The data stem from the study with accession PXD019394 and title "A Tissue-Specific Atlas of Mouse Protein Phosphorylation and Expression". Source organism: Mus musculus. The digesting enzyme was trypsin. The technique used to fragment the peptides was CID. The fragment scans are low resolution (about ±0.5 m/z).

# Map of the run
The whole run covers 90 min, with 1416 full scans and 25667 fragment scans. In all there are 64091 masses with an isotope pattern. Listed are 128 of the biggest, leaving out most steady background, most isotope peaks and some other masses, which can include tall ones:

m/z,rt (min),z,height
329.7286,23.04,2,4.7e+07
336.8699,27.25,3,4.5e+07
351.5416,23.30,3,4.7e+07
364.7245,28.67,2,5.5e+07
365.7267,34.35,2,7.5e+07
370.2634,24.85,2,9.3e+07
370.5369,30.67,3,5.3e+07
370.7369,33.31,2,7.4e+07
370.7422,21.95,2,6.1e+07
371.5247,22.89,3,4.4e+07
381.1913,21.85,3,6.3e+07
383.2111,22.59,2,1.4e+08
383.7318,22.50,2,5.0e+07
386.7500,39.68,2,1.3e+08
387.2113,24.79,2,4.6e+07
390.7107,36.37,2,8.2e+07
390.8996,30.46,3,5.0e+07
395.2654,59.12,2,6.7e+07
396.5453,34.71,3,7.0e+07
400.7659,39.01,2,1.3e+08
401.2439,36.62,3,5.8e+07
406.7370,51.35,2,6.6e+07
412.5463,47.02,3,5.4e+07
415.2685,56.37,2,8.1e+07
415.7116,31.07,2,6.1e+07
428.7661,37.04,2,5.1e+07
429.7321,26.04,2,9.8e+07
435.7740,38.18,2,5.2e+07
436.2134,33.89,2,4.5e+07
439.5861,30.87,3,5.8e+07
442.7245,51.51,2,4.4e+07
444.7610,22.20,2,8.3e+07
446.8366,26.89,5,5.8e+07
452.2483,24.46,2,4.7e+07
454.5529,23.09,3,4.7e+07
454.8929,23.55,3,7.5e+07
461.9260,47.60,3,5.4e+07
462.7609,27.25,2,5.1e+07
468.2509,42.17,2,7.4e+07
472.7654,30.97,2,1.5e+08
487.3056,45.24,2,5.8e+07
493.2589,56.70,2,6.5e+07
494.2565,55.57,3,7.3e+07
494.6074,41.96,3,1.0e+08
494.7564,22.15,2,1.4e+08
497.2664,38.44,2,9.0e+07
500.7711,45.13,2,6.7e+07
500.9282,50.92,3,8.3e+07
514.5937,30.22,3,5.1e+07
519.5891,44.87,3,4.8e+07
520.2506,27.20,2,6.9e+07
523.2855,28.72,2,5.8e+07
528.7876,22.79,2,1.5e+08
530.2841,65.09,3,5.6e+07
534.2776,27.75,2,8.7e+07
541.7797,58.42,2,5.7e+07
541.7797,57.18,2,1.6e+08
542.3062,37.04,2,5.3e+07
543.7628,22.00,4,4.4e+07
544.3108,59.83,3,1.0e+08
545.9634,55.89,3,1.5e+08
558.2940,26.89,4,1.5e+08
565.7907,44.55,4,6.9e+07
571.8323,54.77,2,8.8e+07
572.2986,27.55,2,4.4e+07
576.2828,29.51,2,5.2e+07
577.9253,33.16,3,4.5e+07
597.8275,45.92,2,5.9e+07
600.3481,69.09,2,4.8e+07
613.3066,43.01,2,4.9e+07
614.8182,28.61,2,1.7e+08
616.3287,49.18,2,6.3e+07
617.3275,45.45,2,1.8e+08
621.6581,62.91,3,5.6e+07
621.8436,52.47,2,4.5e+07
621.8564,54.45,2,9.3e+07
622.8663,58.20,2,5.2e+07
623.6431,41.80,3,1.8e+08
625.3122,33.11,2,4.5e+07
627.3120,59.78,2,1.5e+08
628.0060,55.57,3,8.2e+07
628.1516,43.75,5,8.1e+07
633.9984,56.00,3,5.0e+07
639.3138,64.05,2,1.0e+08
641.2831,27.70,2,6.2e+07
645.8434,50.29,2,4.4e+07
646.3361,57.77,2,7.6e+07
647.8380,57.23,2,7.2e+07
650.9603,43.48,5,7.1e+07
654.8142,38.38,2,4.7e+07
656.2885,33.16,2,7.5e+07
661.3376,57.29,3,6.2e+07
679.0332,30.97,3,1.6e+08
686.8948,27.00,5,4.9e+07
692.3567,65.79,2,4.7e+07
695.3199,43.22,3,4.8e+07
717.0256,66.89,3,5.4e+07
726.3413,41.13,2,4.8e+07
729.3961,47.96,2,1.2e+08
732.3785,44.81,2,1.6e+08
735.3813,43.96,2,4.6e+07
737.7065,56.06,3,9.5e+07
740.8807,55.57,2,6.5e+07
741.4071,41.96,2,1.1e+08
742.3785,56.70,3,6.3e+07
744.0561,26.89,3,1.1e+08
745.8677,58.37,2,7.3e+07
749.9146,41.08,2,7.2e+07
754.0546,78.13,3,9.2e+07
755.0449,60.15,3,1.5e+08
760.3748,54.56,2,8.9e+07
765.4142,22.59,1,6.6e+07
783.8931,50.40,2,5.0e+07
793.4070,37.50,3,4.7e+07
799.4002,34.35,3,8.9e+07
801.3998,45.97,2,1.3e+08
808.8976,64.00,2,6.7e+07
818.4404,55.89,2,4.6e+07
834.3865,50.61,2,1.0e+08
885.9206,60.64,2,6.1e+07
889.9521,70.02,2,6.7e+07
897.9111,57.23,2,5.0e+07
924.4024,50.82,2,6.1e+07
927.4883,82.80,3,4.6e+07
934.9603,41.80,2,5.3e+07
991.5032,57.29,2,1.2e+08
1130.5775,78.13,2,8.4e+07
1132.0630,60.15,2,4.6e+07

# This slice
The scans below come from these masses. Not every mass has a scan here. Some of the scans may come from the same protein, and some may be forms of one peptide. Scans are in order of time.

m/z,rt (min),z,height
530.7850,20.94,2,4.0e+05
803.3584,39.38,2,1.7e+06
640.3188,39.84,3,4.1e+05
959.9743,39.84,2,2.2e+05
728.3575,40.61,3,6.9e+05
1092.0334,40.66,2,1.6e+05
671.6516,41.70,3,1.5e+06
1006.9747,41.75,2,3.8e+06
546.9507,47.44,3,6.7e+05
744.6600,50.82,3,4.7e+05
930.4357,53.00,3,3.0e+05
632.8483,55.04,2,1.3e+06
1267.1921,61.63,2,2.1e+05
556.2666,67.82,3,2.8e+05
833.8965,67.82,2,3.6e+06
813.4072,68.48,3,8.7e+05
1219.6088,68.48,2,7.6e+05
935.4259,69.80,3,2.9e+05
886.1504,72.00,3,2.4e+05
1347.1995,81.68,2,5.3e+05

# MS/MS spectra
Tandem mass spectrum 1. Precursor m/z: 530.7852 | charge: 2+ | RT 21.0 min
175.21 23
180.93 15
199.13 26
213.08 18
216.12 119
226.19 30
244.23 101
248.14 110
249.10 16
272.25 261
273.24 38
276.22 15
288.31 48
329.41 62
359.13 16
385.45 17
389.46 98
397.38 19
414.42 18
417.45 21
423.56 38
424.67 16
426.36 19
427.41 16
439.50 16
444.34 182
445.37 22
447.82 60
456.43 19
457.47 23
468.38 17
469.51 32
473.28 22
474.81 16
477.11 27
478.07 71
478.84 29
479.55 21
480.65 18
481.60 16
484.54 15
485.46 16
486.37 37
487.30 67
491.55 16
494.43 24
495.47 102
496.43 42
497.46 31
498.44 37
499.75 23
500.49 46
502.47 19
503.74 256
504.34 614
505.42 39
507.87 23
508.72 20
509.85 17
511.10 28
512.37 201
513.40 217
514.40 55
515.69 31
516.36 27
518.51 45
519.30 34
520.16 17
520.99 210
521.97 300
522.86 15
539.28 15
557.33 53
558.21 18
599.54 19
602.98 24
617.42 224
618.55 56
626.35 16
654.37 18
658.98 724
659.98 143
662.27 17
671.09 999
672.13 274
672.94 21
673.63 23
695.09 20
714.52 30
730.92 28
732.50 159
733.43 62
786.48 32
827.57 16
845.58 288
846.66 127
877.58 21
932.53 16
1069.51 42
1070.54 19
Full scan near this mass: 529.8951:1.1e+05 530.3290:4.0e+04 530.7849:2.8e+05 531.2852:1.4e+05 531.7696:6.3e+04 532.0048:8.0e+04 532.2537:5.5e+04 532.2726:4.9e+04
Suggested sequence: SQLDIN[+0.9840]NKK, probability 95%
Fragment ions:
199.13 → b2-NH3
216.12 → b2
329.41 → b3
389.46 → y3
444.34 → b4
445.37 → b4 isotope
486.37 → y4-H2O
504.34 → y4
505.42 → y4 isotope
521.97 → prec-H2O++
557.33 → b5
558.21 → b5 isotope
617.42 → y5
618.55 → y5 isotope
714.52 → y6-H2O
732.50 → y6
733.43 → y6 isotope
786.48 → b7
845.58 → y7
846.66 → y7 isotope

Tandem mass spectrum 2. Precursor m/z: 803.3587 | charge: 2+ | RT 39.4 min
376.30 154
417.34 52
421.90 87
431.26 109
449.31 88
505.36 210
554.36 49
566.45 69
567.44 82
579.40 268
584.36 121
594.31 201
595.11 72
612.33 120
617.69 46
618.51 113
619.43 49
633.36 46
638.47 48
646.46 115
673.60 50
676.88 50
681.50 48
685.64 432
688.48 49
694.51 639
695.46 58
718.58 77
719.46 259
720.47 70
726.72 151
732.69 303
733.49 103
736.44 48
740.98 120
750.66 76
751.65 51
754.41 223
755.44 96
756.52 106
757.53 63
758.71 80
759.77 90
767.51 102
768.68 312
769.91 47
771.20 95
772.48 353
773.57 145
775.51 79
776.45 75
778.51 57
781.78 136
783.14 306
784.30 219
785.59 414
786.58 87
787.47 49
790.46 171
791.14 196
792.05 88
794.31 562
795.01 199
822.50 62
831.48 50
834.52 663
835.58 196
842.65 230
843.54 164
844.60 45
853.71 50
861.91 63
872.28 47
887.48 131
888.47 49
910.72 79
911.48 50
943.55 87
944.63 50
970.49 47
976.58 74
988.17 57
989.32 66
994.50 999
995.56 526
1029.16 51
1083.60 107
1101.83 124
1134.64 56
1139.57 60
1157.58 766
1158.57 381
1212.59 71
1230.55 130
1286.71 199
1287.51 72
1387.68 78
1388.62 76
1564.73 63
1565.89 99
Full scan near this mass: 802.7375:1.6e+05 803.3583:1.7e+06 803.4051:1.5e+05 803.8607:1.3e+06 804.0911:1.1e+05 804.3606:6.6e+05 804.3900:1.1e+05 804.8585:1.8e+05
Suggested sequence: FATEYC[+57.0215]N[+0.9840]TIEGTAK, probability 99%
Fragment ions:
376.30 → y4
431.26 → b4-H2O
449.31 → b4
505.36 → y5
579.40 → y10++
584.36 → a5
594.31 → b5-H2O
595.11 → b5-H2O isotope
612.33 → b5
618.51 → y6
619.43 → y6 isotope
694.51 → y12++
719.46 → y7
720.47 → y7 isotope
754.41 → b6-H2O
755.44 → b6-H2O isotope
772.48 → b6
773.57 → b6 isotope
794.31 → prec-H2O++
834.52 → y8
835.58 → y8 isotope
887.48 → b7
888.47 → b7 isotope
970.49 → b8-H2O
976.58 → y9-H2O
994.50 → y9
995.56 → y9 isotope
1083.60 → b9-H2O
1139.57 → y10-H2O
1157.58 → y10
1158.57 → y10 isotope
1212.59 → b10-H2O
1230.55 → b10
1286.71 → y11
1387.68 → y12
1388.62 → b12

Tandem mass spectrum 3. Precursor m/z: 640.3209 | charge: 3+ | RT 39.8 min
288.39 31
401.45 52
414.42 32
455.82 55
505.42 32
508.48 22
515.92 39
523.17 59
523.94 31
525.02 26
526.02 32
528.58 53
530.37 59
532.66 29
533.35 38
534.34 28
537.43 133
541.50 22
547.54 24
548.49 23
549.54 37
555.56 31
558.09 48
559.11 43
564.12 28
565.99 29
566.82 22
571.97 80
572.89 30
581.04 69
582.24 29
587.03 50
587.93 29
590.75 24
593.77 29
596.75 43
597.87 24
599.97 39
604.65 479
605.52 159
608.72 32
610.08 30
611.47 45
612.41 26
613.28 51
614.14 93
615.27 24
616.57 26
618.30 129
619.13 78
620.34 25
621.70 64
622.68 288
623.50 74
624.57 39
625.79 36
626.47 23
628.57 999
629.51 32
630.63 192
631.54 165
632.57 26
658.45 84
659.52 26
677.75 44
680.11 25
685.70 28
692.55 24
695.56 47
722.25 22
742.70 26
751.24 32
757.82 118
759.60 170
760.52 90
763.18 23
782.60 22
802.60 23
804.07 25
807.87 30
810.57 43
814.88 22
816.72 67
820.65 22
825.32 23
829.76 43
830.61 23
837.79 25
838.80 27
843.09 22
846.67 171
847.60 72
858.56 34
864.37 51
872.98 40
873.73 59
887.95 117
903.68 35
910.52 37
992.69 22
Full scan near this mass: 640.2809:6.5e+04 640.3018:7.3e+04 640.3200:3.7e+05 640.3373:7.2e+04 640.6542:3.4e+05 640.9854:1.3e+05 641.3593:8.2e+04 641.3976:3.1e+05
Suggested sequence: IIQH[+57.0215]C[+57.0215]SNYSTQELLR, probability 85%
Fragment ions:
288.39 → y2
401.45 → y3
530.37 → y4
537.43 → b8++
658.45 → y5
659.52 → y5 isotope
759.60 → y6
760.52 → y6 isotope
846.67 → y7
847.60 → y7 isotope
910.52 → b7

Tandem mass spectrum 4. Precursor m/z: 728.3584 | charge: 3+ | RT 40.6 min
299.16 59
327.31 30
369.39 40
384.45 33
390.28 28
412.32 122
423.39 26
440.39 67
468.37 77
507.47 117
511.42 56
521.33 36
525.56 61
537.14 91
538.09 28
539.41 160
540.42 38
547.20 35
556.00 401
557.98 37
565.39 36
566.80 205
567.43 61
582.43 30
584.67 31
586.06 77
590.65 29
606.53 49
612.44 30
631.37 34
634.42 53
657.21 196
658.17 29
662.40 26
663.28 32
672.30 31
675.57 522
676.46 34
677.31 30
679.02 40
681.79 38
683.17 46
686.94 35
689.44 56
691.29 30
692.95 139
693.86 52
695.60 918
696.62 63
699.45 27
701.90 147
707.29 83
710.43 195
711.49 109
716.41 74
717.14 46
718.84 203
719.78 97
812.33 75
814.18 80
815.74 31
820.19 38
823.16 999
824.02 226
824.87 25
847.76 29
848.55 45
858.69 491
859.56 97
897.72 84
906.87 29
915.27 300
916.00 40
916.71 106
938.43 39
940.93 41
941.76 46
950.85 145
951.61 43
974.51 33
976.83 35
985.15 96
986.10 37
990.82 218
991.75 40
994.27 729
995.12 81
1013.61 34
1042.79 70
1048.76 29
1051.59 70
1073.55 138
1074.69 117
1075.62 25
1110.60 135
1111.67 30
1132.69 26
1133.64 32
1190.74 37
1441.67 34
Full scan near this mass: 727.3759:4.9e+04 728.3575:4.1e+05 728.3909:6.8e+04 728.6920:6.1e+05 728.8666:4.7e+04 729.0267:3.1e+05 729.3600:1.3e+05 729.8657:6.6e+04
Suggested sequence: VPSALAPASQEPPPAASAEADGK and a sodium ion in place of a proton (+21.982 Da), position not fixed by the fragments, probability 90%
Fragment ions:
390.28 → y4
468.37 → b5
507.47 → y11++
521.33 → b6-H2O
537.14 → b11++
539.41 → b6
540.42 → b6 isotope
556.00 → y12++
631.37 → y13++
689.44 → b8-H2O
695.60 → y14++
707.29 → b8
718.84 → b15++
823.16 → y17++
858.69 → y18++
897.72 → b19++
915.27 → y19++
916.71 → y10
950.85 → y20++
985.15 → y21-H2O++
990.82 → b21++
994.27 → y21++
1013.61 → y11
1042.79 → y22++
1073.55 → b11
1074.69 → b11 isotope
1110.60 → y12
1111.67 → y12 isotope

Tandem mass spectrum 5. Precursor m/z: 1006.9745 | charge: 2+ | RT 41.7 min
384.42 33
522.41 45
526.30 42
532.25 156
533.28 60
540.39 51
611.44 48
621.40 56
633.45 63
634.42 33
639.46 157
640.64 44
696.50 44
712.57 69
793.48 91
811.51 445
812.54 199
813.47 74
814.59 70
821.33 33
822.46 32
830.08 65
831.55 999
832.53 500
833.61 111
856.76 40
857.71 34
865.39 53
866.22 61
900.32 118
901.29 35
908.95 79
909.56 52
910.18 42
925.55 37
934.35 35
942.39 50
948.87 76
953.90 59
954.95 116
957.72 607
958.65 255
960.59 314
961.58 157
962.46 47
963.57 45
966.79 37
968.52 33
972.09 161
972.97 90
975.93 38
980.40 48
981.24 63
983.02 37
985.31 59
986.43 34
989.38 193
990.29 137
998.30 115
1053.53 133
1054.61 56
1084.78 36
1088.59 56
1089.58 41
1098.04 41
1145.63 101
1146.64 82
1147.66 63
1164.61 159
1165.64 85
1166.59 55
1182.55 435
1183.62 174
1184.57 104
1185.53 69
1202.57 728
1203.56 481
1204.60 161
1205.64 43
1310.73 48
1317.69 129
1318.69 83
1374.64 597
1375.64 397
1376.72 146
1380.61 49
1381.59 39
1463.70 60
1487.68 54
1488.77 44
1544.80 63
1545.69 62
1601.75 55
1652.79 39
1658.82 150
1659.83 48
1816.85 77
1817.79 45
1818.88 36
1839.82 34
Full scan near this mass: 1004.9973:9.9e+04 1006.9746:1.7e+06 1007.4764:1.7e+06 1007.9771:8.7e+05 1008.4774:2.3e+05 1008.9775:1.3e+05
Suggested sequence: VPSAGGGIGDGGQEPTTGNWR, probability 99%
Fragment ions:
384.42 → a5
526.30 → b7
532.25 → y4
533.28 → y4 isotope
611.44 → a8
621.40 → b8-H2O
633.45 → y5
634.42 → y5 isotope
639.46 → b8
640.64 → b8 isotope
696.50 → b9
793.48 → b10-H2O
811.51 → b10
812.54 → b10 isotope
830.08 → y17++
831.55 → y7
832.53 → y7 isotope
908.95 → y19++
925.55 → b12
957.72 → y20++
960.59 → y8
961.58 → y8 isotope
998.30 → prec-H2O++
1053.53 → b13
1054.61 → b13 isotope
1088.59 → y9
1089.58 → y9 isotope
1145.63 → y10
1146.64 → y10 isotope
1164.61 → b14-H2O
1182.55 → b14
1183.62 → b14 isotope
1202.57 → y11
1203.56 → y11 isotope
1317.69 → y12
1318.69 → y12 isotope
1374.64 → y13
1375.64 → y13 isotope
1380.61 → b16
1381.59 → b16 isotope
1463.70 → b17-H2O
1487.68 → y14
1488.77 → y14 isotope
1544.80 → y15
1545.69 → y15 isotope
1601.75 → y16
1652.79 → b19
1658.82 → y17
1659.83 → y17 isotope
1816.85 → y19
1817.79 → y19 isotope

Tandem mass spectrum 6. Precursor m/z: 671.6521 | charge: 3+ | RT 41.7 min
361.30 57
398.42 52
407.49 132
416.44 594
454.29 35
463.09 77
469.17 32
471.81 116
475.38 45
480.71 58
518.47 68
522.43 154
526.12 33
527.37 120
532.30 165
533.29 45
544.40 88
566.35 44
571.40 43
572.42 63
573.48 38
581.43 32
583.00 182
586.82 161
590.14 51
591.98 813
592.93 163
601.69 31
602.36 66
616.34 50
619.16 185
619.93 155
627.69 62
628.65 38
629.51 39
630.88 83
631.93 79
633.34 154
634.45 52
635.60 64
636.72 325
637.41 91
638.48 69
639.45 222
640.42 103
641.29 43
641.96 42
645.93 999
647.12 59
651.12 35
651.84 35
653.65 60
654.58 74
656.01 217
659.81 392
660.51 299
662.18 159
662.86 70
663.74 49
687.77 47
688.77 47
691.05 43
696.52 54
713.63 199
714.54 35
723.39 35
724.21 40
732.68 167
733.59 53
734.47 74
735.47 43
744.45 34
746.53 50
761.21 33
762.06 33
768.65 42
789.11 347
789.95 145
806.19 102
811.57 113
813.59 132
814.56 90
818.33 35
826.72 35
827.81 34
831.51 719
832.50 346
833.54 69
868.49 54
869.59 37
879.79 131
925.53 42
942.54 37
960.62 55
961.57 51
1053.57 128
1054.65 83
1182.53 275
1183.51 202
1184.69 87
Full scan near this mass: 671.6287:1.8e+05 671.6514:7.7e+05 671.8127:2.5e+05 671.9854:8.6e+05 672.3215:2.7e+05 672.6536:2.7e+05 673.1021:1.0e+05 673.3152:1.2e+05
The same neutral mass as scan 5, in a different charge state and at about the same time. The peaks in common include scan 5's b8, b12, b13, b14, y4, y5 and y7.
Suggested sequence: VPSAGGGIGDGGQEPTTGNWR, probability 99%
Fragment ions:
361.30 → y2
416.44 → y7++
469.17 → b6
527.37 → b13++
532.30 → y4
533.29 → y4 isotope
583.00 → b14-H2O++
591.98 → b14++
616.34 → y5-NH3
633.34 → y5
634.45 → y5 isotope
639.45 → b8
734.47 → y6
735.47 → y6 isotope
744.45 → y14++
831.51 → y7
832.50 → y7 isotope
868.49 → b11
869.59 → b11 isotope
925.53 → b12
1053.57 → b13
1054.65 → b13 isotope
1182.53 → b14
1183.51 → b14 isotope

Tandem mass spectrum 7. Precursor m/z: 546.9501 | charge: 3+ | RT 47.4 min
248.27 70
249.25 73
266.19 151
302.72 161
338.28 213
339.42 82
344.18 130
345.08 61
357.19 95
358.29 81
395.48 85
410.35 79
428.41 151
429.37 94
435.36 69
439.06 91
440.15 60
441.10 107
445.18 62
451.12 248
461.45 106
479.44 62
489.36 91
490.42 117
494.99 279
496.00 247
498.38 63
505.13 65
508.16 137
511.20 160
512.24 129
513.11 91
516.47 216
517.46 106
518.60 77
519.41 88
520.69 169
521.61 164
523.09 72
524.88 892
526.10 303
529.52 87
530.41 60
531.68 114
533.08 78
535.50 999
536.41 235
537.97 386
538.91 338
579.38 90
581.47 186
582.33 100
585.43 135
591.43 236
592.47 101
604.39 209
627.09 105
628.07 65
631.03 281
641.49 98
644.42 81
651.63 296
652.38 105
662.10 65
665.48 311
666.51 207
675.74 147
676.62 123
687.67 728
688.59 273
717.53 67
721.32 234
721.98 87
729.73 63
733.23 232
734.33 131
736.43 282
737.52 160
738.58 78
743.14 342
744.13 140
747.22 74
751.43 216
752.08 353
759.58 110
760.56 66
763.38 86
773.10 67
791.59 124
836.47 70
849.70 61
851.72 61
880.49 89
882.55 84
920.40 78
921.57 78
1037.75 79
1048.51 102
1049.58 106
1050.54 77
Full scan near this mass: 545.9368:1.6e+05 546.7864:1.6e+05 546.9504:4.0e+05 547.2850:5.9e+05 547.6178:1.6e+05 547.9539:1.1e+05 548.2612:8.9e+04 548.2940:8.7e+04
Suggested sequence: HQLVLPAFEHEYR, probability 99%
Fragment ions:
248.27 → b2-H2O
249.25 → b2-NH3
266.19 → b2
338.28 → y2
524.88 → y8++
581.47 → y9++
591.43 → b5
592.47 → b5 isotope
604.39 → y4
631.03 → y10++
651.63 → b11++
687.67 → y11++
751.43 → y12++
759.58 → b7
760.56 → b7 isotope
880.49 → y6
1048.51 → y8

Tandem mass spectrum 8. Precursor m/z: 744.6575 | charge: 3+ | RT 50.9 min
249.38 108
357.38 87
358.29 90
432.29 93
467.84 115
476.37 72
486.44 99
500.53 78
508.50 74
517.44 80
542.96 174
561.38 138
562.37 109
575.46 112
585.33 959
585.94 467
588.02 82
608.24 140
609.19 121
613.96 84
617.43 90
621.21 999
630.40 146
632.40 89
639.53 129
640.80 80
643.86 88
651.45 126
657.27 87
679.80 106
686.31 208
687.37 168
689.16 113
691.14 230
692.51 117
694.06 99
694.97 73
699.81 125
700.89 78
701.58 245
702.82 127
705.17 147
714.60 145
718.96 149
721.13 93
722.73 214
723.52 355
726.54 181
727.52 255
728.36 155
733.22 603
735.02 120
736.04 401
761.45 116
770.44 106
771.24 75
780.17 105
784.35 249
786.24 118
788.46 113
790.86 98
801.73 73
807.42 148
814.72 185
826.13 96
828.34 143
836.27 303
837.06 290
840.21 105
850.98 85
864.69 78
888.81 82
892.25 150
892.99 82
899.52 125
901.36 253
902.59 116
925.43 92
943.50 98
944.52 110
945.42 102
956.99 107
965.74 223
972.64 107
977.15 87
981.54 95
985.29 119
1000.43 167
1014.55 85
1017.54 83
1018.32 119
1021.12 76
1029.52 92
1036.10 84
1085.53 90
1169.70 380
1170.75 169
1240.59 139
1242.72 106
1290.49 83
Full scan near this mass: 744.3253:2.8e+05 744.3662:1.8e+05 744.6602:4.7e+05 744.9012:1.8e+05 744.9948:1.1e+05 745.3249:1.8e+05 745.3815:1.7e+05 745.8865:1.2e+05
Suggested sequence: HPDFADAC[+57.0215]GLMN[+0.9840]NNIEEQR, probability 80%; or HPDFADAC[+57.0215]GLMNN[+0.9840]NIEEQR, probability 15%
Fragment ions, assuming the first:
249.38 → b4++
432.29 → y3
486.44 → b9++
542.96 → b10++
561.38 → y4
608.24 → b11++
722.73 → b13++
788.46 → y6
836.27 → b15++
1017.54 → y8
1029.52 → b18++

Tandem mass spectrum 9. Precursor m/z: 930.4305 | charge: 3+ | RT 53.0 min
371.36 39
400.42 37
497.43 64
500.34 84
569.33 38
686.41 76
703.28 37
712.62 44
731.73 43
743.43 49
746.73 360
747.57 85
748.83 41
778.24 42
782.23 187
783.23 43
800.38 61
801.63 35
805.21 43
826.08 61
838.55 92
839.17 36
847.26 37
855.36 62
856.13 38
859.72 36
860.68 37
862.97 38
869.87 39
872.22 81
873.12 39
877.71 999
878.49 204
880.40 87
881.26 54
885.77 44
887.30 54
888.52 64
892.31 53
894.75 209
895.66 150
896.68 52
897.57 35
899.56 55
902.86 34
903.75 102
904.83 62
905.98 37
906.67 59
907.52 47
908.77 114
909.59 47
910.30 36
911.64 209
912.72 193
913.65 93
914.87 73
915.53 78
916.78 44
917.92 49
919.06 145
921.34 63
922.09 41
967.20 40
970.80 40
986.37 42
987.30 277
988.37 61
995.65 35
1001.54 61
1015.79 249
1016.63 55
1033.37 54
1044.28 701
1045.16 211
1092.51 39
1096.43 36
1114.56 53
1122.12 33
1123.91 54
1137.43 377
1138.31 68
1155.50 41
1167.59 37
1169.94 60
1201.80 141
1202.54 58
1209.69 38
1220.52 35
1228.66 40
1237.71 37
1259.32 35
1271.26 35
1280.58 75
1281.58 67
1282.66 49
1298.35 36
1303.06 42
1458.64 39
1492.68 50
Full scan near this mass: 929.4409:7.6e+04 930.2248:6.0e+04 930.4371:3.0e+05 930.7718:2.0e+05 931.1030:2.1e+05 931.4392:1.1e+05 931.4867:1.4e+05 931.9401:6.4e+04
Suggested sequence: QGSDEWGGPAELAPGEAGPGWQDKPPR, probability 90%
Fragment ions:
497.43 → y4
703.28 → b6
746.73 → y14++
782.23 → y15++ or b16-H2O++
838.55 → y16++
894.75 → b19-H2O++ or y17-NH3++
987.30 → y19++
1015.79 → y20++
1044.28 → y21++
1114.56 → b11
1137.43 → y10 or y22++
1201.80 → y23++

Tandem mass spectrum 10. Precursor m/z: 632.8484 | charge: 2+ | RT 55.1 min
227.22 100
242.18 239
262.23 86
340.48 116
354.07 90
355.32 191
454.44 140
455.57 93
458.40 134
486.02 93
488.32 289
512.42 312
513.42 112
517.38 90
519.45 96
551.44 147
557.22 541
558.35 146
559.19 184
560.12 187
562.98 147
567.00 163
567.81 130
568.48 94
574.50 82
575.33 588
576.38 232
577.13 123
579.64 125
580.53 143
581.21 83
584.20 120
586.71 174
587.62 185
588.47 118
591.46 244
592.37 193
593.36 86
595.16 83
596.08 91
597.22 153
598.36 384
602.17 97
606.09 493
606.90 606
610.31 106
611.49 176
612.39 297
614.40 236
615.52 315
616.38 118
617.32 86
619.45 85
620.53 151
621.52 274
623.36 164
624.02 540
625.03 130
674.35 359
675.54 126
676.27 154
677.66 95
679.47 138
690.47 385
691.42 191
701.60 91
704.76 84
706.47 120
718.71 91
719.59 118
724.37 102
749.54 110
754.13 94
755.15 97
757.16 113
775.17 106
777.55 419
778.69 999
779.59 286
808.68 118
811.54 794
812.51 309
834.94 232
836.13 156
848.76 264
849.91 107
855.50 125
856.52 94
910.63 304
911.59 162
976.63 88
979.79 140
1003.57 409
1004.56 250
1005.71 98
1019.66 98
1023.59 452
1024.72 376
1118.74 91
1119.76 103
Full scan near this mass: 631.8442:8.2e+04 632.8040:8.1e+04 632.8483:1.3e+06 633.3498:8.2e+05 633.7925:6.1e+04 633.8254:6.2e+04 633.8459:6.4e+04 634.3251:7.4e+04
Suggested sequence: LQLVHVSPEDK, probability 99%
Fragment ions:
242.18 → b2
262.23 → y2
355.32 → b3
454.44 → b4
488.32 → y4
512.42 → y9++
575.33 → y5
576.38 → y5 isotope
591.46 → b5
624.02 → prec-H2O++
674.35 → y6
675.54 → y6 isotope
690.47 → b6
691.42 → b6 isotope
777.55 → b7
811.54 → y7
812.51 → y7 isotope
910.63 → y8
911.59 → y8 isotope
1003.57 → b9
1004.56 → b9 isotope
1023.59 → y9
1118.74 → b10

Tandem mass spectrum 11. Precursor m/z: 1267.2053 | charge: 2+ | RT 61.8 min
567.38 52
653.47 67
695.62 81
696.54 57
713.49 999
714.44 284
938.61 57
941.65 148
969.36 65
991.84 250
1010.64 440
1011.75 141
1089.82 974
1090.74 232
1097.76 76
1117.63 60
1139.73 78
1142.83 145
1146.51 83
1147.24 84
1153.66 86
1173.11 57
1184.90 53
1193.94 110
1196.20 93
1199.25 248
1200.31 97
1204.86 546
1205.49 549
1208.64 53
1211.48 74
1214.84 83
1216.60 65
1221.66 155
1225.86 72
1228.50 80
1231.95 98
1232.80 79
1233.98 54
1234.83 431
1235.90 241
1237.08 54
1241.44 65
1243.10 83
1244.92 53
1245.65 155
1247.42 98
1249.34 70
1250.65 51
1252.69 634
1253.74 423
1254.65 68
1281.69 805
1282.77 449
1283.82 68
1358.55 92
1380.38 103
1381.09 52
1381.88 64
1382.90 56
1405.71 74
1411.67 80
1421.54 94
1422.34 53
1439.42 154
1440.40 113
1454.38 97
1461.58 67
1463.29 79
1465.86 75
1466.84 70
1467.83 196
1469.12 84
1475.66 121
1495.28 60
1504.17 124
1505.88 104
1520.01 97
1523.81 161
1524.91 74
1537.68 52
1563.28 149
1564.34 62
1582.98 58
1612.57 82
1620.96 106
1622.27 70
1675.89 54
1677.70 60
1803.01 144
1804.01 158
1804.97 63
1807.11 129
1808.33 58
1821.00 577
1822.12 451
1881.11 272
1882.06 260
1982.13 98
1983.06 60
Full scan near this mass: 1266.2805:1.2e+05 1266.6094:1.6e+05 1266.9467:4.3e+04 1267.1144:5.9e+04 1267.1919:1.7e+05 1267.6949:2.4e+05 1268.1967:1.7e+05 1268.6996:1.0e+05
Suggested sequence: IEIPVTPTSQSVPSSPSIPGTPTLK, probability 90%
Fragment ions:
653.47 → b6
713.49 → y7
714.44 → y7 isotope
938.61 → b9
991.84 → y20++
1010.64 → y10
1011.75 → y10 isotope
1089.82 → y22++
1097.76 → y11
1153.66 → b11
1252.69 → b12
1253.74 → b12 isotope
1281.69 → y13
1282.77 → y13 isotope
1467.83 → y15
1505.88 → b15-H2O
1523.81 → b15
1524.91 → b15 isotope
1620.96 → b16
1803.01 → b18-H2O
1821.00 → b18
1822.12 → b18 isotope
1881.11 → y19
1882.06 → y19 isotope
1982.13 → y20
1983.06 → y20 isotope

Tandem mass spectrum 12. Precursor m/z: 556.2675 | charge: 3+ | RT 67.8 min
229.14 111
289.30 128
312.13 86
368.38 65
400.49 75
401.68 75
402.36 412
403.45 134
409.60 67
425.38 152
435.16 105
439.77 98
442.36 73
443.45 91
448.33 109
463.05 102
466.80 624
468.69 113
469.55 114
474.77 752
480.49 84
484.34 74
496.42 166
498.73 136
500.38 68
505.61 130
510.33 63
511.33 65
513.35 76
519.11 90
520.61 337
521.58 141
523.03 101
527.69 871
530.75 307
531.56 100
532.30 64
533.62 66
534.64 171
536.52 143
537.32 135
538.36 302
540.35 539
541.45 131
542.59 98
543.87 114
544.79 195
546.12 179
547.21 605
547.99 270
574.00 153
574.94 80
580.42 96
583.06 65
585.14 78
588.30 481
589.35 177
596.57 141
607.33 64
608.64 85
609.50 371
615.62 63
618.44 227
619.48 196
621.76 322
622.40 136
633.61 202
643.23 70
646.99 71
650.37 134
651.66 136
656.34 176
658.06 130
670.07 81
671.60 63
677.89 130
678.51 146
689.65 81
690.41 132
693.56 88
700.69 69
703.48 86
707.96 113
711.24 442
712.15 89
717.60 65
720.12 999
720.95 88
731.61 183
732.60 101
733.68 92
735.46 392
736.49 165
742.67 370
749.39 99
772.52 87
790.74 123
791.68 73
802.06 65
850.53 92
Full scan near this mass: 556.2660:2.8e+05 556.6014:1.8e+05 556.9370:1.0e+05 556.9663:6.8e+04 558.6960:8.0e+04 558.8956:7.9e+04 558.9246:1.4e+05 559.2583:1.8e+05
Suggested sequence: IDPVYFDDNWLNR, probability 99%
Fragment ions:
229.14 → b2
289.30 → y2
368.38 → b6++
402.36 → y3
403.45 → y3 isotope
425.38 → b4
466.80 → y7++
540.35 → y8++ or b9++
588.30 → y4 or b5
621.76 → y9++
633.61 → b10++
671.60 → y10++
720.12 → y11++
735.46 → b6
736.49 → b6 isotope
850.53 → b7

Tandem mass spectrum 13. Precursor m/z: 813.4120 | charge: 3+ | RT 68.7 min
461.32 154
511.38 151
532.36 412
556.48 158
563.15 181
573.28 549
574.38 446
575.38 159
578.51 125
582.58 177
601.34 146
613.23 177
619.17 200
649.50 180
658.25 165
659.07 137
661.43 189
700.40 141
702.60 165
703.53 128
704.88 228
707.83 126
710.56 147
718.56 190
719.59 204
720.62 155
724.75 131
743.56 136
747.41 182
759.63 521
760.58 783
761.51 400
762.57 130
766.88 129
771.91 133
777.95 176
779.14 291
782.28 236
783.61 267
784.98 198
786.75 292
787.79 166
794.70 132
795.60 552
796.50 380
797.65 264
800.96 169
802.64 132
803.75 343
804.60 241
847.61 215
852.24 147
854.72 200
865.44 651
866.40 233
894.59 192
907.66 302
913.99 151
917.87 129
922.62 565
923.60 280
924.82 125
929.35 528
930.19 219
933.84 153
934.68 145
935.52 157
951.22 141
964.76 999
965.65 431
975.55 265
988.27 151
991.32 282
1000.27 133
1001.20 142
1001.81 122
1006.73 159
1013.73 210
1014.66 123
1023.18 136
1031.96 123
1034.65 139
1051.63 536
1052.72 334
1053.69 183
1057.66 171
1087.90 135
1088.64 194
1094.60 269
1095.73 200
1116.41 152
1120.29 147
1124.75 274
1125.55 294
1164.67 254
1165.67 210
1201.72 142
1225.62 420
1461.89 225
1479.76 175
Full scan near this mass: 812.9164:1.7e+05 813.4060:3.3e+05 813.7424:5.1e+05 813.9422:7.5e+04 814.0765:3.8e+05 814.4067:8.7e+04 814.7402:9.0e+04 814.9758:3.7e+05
Suggested sequence: INVLAAQYQSLLN[+0.9840]SYGEPVDDK, probability 90%
Fragment ions:
511.38 → b5
556.48 → y5-NH3
573.28 → y5
582.58 → b6
658.25 → b12++
702.60 → y6
710.56 → b7
719.59 → y13++
759.63 → y7
783.61 → y14++
922.62 → y8
923.60 → y8 isotope
929.35 → y16++
933.84 → b17++
964.76 → y17++
1000.27 → y18++
1001.81 → b9
1031.96 → b19++
1088.64 → b10
1124.75 → y10
1201.72 → b11

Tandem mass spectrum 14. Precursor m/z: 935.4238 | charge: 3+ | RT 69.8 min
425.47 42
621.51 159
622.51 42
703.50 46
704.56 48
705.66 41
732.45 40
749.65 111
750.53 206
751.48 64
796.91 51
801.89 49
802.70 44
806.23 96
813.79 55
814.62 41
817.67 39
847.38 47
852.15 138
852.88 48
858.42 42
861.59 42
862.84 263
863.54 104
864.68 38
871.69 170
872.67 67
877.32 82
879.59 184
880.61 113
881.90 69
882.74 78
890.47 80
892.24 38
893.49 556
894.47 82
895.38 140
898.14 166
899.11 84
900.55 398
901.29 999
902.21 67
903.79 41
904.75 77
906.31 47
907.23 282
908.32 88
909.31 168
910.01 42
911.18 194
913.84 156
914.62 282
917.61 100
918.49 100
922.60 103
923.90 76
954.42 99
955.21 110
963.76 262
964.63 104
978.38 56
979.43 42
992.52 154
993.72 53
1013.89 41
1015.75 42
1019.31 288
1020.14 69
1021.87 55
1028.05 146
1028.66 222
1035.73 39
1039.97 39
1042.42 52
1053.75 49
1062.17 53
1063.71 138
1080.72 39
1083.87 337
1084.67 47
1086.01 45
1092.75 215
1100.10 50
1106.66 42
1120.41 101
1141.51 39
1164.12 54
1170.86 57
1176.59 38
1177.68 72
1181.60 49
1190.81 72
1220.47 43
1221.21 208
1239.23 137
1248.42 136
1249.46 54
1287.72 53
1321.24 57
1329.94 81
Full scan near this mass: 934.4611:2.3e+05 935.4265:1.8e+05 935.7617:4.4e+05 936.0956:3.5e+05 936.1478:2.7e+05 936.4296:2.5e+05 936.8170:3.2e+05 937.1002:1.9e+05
Suggested sequence: EHS[+79.9663]NEHVTESVADLLALEEPVDYK, probability 45%; or EHSNEHVTES[+79.9663]VADLLALEEPVDYK, probability 20%; or EHSNEHVT[+79.9663]ESVADLLALEEPVDYK, probability 15%
Fragment ions, assuming the first:
425.47 → y3
621.51 → y5
622.51 → y5 isotope
749.65 → b13-H2O++
750.53 → y6
751.48 → y6 isotope
861.59 → y7-H2O
871.69 → b15++
879.59 → y7
880.61 → y7 isotope
898.14 → b16-H2O++
907.23 → b16++
914.62 → b17-H3PO4++
963.76 → b17++
992.52 → y8
1019.31 → b18-H2O++
1028.05 → b18++
1063.71 → y9
1083.87 → b19-H2O++
1092.75 → b19++
1190.81 → b21++
1239.23 → b22-H2O++
1248.42 → b22++

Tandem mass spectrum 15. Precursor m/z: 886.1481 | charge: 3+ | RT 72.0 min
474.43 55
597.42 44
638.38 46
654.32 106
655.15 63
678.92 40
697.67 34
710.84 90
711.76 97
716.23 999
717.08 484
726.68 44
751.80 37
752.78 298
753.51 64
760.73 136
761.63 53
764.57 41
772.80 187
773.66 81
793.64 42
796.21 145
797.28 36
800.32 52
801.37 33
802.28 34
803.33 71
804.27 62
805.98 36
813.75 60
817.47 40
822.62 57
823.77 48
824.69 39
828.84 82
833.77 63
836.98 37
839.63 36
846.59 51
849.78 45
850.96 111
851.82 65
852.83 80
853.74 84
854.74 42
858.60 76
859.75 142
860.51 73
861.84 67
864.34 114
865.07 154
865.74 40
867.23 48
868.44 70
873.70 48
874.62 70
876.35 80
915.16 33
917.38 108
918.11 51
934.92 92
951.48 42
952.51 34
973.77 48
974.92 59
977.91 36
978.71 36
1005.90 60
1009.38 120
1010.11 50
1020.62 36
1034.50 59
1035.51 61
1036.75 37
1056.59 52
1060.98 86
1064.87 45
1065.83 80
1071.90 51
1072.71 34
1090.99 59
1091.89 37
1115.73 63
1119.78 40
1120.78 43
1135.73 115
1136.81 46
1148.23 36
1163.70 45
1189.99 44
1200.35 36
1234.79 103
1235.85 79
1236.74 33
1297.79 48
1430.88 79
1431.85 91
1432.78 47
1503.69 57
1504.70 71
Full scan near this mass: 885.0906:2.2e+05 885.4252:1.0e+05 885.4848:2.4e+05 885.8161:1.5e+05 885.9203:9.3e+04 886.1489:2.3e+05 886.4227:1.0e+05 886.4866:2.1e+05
Suggested sequence: RLPVTNEM[+15.9949]VHN[+0.9840]LVAIELAYINTK selected as M+1, probability 80%; or RLPVTNEM[+15.9949]VHNLVAIELAYINTK selected as M+2, probability 10%
Fragment ions, assuming the first:
638.38 → y5
711.76 → b12++
760.73 → b13++
796.21 → y21+++ or b14++
822.62 → y7
917.38 → b16++
951.48 → y8
1009.38 → b18++
1056.59 → b9
1135.73 → y10
1136.81 → y10 isotope
1234.79 → y11
1235.85 → y11 isotope

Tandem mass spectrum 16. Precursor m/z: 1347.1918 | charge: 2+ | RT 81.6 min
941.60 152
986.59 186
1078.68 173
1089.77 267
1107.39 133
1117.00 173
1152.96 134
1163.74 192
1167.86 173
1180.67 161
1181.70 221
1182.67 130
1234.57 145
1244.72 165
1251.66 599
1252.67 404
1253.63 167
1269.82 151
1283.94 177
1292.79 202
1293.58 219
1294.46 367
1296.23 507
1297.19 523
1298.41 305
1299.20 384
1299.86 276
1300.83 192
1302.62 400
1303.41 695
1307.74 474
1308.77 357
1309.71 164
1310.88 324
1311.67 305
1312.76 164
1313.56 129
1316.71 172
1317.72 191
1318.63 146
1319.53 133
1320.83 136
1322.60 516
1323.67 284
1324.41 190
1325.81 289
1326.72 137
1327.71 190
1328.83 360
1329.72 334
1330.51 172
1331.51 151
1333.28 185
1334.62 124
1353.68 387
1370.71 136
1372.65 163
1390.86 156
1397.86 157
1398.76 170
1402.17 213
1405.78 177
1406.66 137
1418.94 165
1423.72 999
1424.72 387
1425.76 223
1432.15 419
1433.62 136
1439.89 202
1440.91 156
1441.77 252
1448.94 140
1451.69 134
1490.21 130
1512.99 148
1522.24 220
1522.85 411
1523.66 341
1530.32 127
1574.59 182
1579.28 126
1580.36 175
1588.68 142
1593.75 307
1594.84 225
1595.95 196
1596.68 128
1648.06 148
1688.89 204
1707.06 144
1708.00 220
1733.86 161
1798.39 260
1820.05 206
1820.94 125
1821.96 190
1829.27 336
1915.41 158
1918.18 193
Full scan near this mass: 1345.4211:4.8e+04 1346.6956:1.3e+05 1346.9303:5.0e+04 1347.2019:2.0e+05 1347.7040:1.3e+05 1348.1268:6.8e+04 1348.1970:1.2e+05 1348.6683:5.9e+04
Suggested sequence: FISNPNSIILAVTAANTDMATSEALK selected as M+1, probability 65%; or FISNPNSIILAVTAAN[+0.9840]TDMATSEALK, probability 15%
Fragment ions, assuming the first:
986.59 → b9
1180.67 → y11
1234.57 → y12-NH3
1251.66 → y12
1252.67 → y12 isotope
1269.82 → b12
1322.60 → y13
1323.67 → y13 isotope
1370.71 → b13
1423.72 → y14
1424.72 → y14 isotope
1441.77 → b14
1512.99 → b15
1522.85 → y15
1523.66 → y15 isotope
1593.75 → y16
1594.84 → y16 isotope
1707.06 → y17
1820.05 → y18
1820.94 → y18 isotope

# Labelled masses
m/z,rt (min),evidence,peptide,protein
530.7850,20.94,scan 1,SQLDIN[+0.9840]NKK,Dnm1l
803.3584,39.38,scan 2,FATEYC[+57.0215]N[+0.9840]TIEGTAK,Dnm1l
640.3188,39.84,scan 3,IIQH[+57.0215]C[+57.0215]SNYSTQELLR,Dnm1l
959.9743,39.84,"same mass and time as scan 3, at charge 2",IIQH[+57.0215]C[+57.0215]SNYSTQELLR,Dnm1l
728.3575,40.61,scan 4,VPSALAPASQEPPPAASAEADGK with a sodium ion in place of a proton (+21.982 Da); the site is not settled,Dnm1l
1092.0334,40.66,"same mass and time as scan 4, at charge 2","VPSALAPASQEPPPAASAEADGK, carrying a sodium ion in place of a proton (+21.982 Da) at an undetermined site",Dnm1l
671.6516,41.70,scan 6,VPSAGGGIGDGGQEPTTGNWR,Dnm1l
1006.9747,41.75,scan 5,VPSAGGGIGDGGQEPTTGNWR,Dnm1l
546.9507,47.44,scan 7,HQLVLPAFEHEYR,Pcif1
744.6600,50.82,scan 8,HPDFADAC[+57.0215]GLMN[+0.9840]NNIEEQR (site uncertain),Dnm1l
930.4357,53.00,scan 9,QGSDEWGGPAELAPGEAGPGWQDKPPR,Samd4b
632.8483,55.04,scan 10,LQLVHVSPEDK,Dnm1l
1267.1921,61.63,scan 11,IEIPVTPTSQSVPSSPSIPGTPTLK,Pcif1
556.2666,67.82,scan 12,IDPVYFDDNWLNR,Hook3
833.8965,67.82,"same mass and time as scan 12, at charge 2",IDPVYFDDNWLNR,Hook3
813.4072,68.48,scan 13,INVLAAQYQSLLN[+0.9840]SYGEPVDDK,Dnm1l
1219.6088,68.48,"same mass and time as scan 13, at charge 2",INVLAAQYQSLLN[+0.9840]SYGEPVDDK,Dnm1l
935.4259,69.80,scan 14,EHS[+79.9663]NEHVTESVADLLALEEPVDYK (only a guess),"Slc6a17, if the peptide is right"
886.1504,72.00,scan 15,RLPVTNEM[+15.9949]VHN[+0.9840]LVAIELAYINTK selected as M+1 (uncertain),Dnm1l
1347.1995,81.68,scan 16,FISNPNSIILAVTAANTDMATSEALK selected as M+1 (uncertain),"Dnm1l, if the peptide is right"

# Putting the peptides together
- Scans 1, 2, 3, 4, 5, 6, 8, 10, 13 and 15: 9 peptides of Dynamin-1-like protein (Dnm1l, Q8K1M6). These scans cover residues 65-75, 248-256, 308-329, 340-353, 442-456, 475-516, 536-558 and 570-590 of its 736 residues. Scan 16 may belong here too.
- Scans 7 and 11: 2 peptides of mRNA (2'-O-methyladenosine-N(6)-)-methyltransferase (Pcif1, P59114). These scans cover residues 130-154 and 606-618 of its 706 residues.